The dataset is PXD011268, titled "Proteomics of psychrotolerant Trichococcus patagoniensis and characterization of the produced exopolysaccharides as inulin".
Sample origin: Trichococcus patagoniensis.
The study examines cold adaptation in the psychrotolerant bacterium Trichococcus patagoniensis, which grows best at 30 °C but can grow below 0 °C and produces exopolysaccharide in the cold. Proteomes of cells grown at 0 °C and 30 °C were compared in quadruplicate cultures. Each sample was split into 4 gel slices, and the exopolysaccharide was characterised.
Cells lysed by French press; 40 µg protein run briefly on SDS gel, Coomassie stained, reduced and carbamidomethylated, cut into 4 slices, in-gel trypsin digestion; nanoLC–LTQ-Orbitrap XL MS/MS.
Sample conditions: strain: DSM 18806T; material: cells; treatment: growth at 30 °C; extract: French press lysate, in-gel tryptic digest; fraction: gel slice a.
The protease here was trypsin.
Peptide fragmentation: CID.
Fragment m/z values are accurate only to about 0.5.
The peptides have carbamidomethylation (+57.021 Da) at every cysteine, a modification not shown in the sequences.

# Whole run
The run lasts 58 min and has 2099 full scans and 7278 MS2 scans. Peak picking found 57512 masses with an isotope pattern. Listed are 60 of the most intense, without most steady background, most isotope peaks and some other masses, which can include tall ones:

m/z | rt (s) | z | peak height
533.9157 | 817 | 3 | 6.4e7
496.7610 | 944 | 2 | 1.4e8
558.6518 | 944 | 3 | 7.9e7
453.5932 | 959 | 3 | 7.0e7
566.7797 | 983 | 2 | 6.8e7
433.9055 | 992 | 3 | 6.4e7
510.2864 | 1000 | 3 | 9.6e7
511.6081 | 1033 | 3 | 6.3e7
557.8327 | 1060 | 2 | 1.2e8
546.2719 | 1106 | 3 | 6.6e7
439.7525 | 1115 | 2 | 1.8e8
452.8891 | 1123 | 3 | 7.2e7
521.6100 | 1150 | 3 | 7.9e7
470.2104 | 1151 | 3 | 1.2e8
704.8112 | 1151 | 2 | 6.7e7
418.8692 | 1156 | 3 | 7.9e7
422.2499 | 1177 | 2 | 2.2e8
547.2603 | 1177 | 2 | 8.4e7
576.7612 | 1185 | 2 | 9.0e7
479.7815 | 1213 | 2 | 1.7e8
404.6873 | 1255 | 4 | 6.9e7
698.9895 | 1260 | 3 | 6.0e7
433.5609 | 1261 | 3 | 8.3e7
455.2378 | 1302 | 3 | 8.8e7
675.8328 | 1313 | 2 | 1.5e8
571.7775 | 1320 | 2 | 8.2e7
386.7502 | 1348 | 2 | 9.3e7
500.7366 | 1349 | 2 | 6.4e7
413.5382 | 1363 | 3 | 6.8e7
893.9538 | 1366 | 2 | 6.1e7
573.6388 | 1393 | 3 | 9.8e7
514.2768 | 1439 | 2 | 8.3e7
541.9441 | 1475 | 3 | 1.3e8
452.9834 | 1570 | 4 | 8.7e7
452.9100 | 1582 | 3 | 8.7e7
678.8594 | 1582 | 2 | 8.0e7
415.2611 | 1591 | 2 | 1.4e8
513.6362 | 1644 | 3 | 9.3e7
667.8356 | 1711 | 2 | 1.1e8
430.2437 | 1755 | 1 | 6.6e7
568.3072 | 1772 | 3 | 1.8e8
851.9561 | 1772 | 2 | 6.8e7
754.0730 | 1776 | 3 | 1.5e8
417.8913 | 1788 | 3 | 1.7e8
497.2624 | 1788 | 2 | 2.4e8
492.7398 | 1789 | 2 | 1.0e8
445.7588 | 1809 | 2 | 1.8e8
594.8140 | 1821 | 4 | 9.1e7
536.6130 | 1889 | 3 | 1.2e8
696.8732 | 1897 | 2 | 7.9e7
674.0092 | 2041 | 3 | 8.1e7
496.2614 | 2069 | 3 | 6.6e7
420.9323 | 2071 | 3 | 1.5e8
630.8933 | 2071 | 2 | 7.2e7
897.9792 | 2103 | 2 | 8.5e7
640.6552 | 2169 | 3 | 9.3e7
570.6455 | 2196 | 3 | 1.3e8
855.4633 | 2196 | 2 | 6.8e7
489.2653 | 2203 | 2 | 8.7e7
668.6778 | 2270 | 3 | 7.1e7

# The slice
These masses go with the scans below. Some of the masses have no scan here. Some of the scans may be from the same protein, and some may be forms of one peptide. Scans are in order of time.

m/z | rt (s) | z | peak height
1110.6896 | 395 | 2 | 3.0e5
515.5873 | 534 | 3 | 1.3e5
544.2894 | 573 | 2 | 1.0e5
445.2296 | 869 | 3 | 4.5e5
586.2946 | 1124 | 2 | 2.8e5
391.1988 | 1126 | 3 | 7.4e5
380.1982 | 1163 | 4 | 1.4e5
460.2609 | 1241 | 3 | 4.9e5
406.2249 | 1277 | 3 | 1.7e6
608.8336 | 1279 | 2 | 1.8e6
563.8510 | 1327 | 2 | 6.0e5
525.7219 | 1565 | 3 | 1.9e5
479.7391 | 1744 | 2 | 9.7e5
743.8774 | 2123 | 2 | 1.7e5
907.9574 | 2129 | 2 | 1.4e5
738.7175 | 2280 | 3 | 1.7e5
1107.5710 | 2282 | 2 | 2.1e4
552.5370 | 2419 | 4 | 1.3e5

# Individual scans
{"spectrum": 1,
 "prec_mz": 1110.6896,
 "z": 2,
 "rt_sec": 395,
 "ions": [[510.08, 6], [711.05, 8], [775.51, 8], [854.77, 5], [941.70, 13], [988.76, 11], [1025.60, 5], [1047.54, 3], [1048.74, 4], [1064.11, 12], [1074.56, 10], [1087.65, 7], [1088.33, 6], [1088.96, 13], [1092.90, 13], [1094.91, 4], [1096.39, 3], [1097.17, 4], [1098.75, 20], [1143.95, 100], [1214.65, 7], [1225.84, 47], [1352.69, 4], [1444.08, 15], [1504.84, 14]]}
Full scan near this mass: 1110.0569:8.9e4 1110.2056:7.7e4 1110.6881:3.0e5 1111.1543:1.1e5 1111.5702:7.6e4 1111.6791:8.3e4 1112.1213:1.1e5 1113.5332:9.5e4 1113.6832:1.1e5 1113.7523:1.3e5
Top candidate: unassigned

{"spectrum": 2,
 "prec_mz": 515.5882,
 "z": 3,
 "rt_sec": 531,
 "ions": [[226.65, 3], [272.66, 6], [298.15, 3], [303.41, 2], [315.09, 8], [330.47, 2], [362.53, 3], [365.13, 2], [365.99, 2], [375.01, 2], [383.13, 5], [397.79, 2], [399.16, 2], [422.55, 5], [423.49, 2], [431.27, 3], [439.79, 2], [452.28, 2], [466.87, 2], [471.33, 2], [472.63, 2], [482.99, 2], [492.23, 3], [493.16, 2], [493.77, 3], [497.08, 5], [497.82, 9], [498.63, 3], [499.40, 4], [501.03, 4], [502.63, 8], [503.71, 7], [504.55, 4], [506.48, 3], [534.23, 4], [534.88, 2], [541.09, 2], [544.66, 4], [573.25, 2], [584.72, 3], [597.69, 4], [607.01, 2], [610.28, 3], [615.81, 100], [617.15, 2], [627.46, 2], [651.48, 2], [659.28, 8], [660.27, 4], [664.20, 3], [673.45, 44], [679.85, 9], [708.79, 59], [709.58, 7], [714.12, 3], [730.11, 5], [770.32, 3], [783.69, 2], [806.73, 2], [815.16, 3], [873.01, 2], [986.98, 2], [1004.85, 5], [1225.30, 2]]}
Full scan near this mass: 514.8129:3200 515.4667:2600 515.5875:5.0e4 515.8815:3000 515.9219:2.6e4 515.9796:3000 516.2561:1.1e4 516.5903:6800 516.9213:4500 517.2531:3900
Top candidate: KADPECNADLQKR 99%
From: histidine kinase (C8U37_103120, A0A2T5IPI2)
Peak labels: 431.27 (y3 +QKR) | 659.28 (y5 +DL) | 502.63 (y8^2 +CNA) | 615.81 (y10^2 +PE) | 673.45 (y11^2 +D) | 708.79 (y12^2 +A) | 315.09 (b3 +KAD) | 541.09 (b5 +PE) | 815.16 (b7 +CN) | 298.15 (b3-17) | 660.27 (y5 13C)

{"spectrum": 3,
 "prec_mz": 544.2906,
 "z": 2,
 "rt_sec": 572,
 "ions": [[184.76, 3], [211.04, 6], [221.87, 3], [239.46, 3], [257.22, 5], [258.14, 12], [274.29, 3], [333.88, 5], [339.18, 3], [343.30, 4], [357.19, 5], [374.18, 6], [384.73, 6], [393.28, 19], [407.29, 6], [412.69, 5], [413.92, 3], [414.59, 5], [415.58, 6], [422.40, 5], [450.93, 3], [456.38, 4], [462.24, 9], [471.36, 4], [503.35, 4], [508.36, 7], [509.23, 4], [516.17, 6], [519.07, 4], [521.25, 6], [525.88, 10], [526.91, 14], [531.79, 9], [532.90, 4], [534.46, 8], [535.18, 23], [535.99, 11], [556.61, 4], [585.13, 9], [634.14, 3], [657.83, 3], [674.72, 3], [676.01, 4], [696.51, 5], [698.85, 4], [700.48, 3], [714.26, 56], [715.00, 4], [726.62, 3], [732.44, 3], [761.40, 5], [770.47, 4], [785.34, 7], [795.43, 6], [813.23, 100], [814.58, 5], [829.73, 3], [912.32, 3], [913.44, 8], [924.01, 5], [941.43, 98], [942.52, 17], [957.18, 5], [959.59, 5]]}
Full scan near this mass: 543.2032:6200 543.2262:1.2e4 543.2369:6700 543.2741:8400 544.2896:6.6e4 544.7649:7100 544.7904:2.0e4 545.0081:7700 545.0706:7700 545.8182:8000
Top candidate: no reliable match

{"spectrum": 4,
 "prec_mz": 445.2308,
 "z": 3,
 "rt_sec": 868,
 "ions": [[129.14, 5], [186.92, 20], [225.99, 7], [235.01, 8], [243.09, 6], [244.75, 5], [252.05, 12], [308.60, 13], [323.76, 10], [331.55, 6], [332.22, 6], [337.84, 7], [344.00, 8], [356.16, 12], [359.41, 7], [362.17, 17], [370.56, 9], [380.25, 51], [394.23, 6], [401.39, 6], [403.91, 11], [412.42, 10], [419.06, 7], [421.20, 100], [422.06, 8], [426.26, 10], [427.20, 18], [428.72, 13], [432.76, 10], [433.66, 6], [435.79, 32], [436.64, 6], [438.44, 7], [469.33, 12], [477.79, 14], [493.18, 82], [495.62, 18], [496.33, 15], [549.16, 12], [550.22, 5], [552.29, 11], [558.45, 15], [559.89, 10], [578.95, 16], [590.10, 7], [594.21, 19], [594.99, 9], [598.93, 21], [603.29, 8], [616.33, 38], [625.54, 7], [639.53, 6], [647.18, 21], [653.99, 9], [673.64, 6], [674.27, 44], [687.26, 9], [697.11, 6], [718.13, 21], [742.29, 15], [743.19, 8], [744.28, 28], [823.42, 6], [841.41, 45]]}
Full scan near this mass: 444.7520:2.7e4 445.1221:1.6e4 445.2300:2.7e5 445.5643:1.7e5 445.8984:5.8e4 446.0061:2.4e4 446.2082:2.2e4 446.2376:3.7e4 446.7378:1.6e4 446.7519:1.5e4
Top candidate: HNQLPGAFHNAK 99%
From: Maltose phosphorylase (C8U37_10483, A0A2T5INN0)
Peak labels: 332.22 (y3 +NAK) | 469.33 (y4 +H) | 616.33 (y5 +F) | 308.60 (y5^2) | 687.26 (y6 +A) | 344.00 (y6^2) | 744.28 (y7 +G) | 841.41 (y8 +P) | 421.20 (y8^2) | 477.79 (y9^2 +L) | 598.93 (y11^2 +NQ) | 252.05 (b2 +HN) | 380.25 (b3 +Q) | 493.18 (b4 +L) | 647.18 (b6 +PG) | 718.13 (b7 +A) | 594.21 (b11^2) | 129.14 (y1-18) | 362.17 (b3-18)

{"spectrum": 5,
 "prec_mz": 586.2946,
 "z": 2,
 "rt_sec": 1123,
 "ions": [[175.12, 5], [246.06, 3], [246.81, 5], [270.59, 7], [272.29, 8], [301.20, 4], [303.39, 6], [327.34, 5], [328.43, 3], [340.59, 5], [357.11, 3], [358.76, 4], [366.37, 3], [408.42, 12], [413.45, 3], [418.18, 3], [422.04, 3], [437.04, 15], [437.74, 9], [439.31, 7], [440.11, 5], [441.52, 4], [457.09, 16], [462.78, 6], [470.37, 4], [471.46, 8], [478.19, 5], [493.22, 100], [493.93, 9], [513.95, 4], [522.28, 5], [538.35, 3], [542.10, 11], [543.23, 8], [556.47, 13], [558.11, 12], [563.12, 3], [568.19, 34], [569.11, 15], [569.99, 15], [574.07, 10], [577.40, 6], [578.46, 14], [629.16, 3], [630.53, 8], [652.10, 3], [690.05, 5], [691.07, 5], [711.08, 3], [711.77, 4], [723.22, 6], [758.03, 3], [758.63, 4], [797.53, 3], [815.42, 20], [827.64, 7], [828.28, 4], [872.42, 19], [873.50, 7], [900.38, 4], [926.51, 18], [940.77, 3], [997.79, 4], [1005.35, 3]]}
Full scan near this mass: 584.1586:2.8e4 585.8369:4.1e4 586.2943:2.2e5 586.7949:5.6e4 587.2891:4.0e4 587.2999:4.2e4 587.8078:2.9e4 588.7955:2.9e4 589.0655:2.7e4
Top candidate: ADIGGEHFVAR 99%
From: DNA topoisomerase 3 (topB, A0A2T5ICN5)
Peak labels: 175.12 (y1 +R) | 246.06 (y2 +A) | 815.42 (y7) | 408.42 (y7^2) | 872.42 (y8 +G) | 437.04 (y8^2) | 493.22 (y9^2 +I) | 357.11 (b4) | 926.51 (b9) | 272.29 (a3) | 873.50 (y8 13C)

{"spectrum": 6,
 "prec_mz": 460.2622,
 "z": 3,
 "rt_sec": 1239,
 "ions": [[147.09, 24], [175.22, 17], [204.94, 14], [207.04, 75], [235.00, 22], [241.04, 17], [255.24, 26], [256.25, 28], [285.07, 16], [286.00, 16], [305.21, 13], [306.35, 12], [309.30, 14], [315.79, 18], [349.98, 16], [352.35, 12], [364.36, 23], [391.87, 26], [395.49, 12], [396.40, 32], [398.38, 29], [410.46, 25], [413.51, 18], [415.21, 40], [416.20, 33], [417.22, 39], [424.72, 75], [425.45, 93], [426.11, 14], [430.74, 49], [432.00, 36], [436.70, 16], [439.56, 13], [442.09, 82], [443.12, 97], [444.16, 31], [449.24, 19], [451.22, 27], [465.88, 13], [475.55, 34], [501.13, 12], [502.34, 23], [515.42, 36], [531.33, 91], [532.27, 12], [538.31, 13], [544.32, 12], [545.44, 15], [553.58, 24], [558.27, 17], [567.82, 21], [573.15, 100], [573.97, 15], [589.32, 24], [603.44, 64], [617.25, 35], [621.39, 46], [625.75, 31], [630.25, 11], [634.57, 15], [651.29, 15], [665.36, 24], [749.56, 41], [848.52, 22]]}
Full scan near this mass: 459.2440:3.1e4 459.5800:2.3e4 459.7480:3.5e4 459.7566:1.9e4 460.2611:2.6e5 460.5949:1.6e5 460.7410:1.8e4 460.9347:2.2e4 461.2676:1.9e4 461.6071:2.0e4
Top candidate: SFDRDKVTAIVK 99%
From: DNA topoisomerase 3 (topB, A0A2T5ICN5)
Peak labels: 147.09 (y1 +K) | 531.33 (y5) | 315.79 (y6^2 +V) | 515.42 (y9^2 +RDK) | 573.15 (y10^2 +D) | 621.39 (b5) | 749.56 (b6 +K) | 848.52 (b7 +V) | 424.72 (b7^2) | 475.55 (b8^2 +T) | 617.25 (b11^2 +AIV) | 532.27 (y5 13C)

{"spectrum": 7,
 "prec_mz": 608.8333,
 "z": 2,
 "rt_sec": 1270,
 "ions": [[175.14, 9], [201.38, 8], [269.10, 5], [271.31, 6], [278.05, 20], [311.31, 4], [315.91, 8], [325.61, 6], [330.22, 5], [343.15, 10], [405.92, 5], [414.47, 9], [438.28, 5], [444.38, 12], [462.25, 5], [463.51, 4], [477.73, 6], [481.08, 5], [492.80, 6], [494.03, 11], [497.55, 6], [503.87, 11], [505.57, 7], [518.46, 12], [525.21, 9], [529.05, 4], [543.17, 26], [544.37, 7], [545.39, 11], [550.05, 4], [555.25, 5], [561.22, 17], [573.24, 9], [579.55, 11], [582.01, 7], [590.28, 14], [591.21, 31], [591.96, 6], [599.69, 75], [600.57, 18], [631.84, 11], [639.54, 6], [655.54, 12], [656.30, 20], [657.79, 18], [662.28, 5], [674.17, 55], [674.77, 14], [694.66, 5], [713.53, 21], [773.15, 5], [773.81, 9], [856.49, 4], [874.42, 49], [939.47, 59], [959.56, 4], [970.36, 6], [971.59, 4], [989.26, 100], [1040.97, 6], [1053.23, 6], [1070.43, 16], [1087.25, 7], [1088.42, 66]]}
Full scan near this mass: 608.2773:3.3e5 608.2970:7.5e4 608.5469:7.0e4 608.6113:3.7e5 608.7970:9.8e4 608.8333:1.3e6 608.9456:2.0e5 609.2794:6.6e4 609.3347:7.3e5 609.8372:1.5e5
Top candidate: KVDTVLGPEMK 99%
From: carbamoyl-phosphate synthase (glutamine-hydrolyzing) (C8U37_1349, A0A2T5I7R2)
Peak labels: 278.05 (y2 +MK) | 561.22 (y5 +GPE) | 674.17 (y6 +L) | 874.42 (y8 +TV) | 989.26 (y9 +D) | 1088.42 (y10 +V) | 343.15 (b3 +KVD) | 444.38 (b4 +T) | 543.17 (b5 +V) | 656.30 (b6 +L) | 713.53 (b7 +G) | 939.47 (b9 +PE) | 1070.43 (b10 +M) | 856.49 (y8-18) | 525.21 (b5-18) | 599.69 (parent-18^2)

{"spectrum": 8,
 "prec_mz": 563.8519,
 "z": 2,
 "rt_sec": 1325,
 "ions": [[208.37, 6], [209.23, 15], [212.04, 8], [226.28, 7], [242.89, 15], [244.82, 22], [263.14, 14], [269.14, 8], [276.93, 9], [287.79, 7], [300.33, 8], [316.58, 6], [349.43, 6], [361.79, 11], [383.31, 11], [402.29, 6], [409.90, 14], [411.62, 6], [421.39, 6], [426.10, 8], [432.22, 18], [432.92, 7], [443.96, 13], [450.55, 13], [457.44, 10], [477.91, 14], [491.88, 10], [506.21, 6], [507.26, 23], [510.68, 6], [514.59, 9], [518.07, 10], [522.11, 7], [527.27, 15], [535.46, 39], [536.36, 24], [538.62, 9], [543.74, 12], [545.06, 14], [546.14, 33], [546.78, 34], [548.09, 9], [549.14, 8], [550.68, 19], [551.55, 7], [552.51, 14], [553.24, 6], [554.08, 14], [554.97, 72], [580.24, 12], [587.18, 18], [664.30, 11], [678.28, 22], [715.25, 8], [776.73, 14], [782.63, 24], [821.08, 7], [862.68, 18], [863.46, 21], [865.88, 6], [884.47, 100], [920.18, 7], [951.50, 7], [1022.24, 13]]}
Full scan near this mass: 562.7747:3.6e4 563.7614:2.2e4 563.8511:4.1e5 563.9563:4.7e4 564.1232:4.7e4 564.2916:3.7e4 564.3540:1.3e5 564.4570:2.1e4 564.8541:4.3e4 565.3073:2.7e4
Top candidate: no peptide assigned

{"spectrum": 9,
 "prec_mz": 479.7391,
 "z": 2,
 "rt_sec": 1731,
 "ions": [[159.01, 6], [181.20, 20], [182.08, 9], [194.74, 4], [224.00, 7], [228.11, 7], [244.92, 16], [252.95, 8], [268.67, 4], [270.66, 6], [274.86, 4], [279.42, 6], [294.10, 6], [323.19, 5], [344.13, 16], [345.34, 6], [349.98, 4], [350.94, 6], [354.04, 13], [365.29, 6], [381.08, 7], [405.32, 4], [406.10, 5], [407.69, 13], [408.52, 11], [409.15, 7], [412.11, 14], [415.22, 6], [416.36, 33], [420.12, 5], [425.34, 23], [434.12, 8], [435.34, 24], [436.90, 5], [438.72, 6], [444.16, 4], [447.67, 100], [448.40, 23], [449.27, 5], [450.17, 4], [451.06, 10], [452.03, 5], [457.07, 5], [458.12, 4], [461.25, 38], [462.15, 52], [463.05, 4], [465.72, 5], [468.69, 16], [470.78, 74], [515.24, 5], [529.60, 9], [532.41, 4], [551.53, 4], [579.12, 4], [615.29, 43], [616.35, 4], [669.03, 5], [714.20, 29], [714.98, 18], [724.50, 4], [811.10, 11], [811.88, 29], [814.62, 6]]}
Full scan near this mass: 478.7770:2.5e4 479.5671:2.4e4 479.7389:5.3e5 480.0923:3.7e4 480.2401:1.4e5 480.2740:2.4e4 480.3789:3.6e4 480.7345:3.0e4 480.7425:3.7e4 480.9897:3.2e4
Top candidate: M[Oxidation]PVFSFSK 99%
From: carbamoyl-phosphate synthase (glutamine-hydrolyzing) (C8U37_1349, A0A2T5I7R2)
Peak labels: 381.08 (y3 +FSK) | 615.29 (y5 +FS) | 714.20 (y6 +V) | 811.10 (y7 +P) | 244.92 (b2 +M[Oxidation]P) | 344.13 (b3 +V) | 451.06 (y4-17) | 470.78 (parent-18^2) | 616.35 (y5 13C)

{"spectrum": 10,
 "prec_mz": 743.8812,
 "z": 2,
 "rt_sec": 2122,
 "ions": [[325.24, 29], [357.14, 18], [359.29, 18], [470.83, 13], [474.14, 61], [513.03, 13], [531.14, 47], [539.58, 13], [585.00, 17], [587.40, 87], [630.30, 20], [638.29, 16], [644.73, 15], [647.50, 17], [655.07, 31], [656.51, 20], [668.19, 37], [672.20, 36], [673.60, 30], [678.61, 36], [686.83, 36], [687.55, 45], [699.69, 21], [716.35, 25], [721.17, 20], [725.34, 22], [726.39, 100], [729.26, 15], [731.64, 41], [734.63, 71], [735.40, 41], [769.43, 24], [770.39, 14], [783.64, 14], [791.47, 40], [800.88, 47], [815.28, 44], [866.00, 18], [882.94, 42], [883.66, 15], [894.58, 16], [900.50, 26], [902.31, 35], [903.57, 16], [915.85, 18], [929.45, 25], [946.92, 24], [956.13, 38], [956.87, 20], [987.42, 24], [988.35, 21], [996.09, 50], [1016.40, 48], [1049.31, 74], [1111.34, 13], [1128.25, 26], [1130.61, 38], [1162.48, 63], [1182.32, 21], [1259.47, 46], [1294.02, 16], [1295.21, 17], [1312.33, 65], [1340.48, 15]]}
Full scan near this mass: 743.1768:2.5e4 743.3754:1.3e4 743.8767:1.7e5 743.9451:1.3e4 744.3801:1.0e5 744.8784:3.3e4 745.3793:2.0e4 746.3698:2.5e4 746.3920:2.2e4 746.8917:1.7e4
Top candidate: INENSNDILDAIR 99%
From: carbamoyl-phosphate synthase (glutamine-hydrolyzing) (C8U37_1349, A0A2T5I7R2)
Peak labels: 359.29 (y3 +AIR) | 474.14 (y4 +D) | 587.40 (y5 +L) | 815.28 (y7 +DI) | 929.45 (y8 +N) | 1016.40 (y9 +S) | 1130.61 (y10 +N) | 1259.47 (y11 +E) | 630.30 (y11^2) | 687.55 (y12^2 +N) | 357.14 (b3 +INE) | 672.20 (b6 +NSN) | 1128.25 (b10) | 1312.33 (b12 +AI) | 1111.34 (b10-17) | 1182.32 (b11-17) | 734.63 (parent-18^2)

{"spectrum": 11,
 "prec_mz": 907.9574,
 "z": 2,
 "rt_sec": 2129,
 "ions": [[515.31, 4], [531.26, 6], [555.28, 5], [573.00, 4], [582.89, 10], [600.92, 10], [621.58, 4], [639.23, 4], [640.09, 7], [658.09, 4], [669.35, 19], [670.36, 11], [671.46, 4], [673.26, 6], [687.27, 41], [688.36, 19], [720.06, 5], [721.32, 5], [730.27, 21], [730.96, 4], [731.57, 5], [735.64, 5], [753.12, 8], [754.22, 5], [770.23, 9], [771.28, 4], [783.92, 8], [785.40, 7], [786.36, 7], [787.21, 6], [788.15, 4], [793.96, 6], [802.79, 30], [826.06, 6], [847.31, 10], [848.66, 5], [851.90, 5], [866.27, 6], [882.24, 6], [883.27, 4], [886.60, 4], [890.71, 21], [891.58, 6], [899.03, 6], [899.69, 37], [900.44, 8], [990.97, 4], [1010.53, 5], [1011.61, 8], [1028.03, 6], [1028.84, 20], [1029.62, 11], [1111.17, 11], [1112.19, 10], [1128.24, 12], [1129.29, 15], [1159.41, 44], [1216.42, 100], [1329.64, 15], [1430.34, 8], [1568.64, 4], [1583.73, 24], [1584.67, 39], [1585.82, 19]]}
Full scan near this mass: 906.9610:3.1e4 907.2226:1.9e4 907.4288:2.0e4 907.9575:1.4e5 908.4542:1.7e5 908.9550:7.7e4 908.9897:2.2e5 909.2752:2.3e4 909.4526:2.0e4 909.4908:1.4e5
Top candidate: INENSNDILDAIRDGR 99%
From: carbamoyl-phosphate synthase (glutamine-hydrolyzing) (C8U37_1349, A0A2T5I7R2)
Peak labels: 687.27 (y6) | 1028.84 (y9 +ILD) | 730.27 (y13^2) | 900.44 (b8) | 1583.73 (b14) | 669.35 (y6-18) | 1010.53 (y9-18) | 1011.61 (y9-17) | 770.23 (b7-17) | 899.03 (parent-18^2) | 688.36 (y6 13C) | 771.28 (b7-17 13C)

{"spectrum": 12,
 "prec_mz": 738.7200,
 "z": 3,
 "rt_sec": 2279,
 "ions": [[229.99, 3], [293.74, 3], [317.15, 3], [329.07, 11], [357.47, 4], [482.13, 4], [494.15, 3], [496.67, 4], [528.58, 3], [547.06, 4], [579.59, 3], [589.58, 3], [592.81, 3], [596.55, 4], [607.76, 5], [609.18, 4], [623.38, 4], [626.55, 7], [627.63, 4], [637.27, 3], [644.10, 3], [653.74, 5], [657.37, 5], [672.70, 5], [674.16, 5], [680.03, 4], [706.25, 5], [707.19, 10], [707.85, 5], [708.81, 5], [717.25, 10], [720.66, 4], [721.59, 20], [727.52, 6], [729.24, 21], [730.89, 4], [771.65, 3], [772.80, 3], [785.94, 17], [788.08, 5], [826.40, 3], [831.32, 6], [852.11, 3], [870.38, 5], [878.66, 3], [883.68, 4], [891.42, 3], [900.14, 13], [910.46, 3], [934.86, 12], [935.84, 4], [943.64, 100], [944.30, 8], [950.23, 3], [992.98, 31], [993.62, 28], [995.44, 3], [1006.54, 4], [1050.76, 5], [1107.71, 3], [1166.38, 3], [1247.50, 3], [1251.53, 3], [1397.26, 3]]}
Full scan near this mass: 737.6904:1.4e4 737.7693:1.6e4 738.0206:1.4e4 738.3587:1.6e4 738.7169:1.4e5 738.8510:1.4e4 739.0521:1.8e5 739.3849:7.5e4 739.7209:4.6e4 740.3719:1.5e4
Top candidate: NDVSDIIIATDAGREGELVAR 99%
From: DNA topoisomerase 3 (topB, A0A2T5ICN5)
Peak labels: 637.27 (y12^2) | 900.14 (y17^2) | 943.64 (y18^2 +S) | 992.98 (y19^2 +V) | 1050.76 (y20^2 +D) | 229.99 (b2 +ND) | 329.07 (b3 +V) | 721.59 (b14^2) | 729.24 (y14^2 or a7) | 785.94 (y15^2 or b15^2)

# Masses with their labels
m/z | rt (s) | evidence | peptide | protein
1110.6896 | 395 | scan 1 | no label | -
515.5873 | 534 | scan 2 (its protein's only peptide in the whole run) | KADPECNADLQKR | histidine kinase (A0A2T5IPI2) (rests on one peptide)
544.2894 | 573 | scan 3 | no label | -
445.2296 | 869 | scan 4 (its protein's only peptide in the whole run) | HNQLPGAFHNAK | Maltose phosphorylase (A0A2T5INN0) (rests on one peptide)
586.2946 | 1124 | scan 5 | ADIGGEHFVAR | topB
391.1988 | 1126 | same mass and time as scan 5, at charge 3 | ADIGGEHFVAR | topB
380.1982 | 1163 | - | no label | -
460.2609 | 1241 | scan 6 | SFDRDKVTAIVK | topB
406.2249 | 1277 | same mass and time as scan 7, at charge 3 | KVDTVLGPEMK | carbamoyl-phosphate synthase (glutamine-hydrolyzing) (A0A2T5I7R2)
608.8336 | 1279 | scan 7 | KVDTVLGPEMK | carbamoyl-phosphate synthase (glutamine-hydrolyzing) (A0A2T5I7R2)
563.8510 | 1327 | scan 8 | no label | -
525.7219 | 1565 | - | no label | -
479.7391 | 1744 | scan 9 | M[Oxidation]PVFSFSK | carbamoyl-phosphate synthase (glutamine-hydrolyzing) (A0A2T5I7R2)
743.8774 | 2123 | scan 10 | INENSNDILDAIR | carbamoyl-phosphate synthase (glutamine-hydrolyzing) (A0A2T5I7R2)
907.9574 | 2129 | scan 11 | INENSNDILDAIRDGR | carbamoyl-phosphate synthase (glutamine-hydrolyzing) (A0A2T5I7R2)
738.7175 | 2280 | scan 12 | NDVSDIIIATDAGREGELVAR | topB
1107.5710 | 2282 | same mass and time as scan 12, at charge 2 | NDVSDIIIATDAGREGELVAR | topB
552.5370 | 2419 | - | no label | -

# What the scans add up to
- Scans 5, 6 and 12: 3 peptides of DNA topoisomerase 3 (topB, A0A2T5ICN5). These scans cover residues 95-115, 239-250 and 413-423 of its 731 residues.
- Scans 7, 9, 10 and 11: 4 peptides of carbamoyl-phosphate synthase (glutamine-hydrolyzing) (C8U37_1349, A0A2T5I7R2). These scans cover residues 103-110, 113-123 and 205-220 of its 278 residues.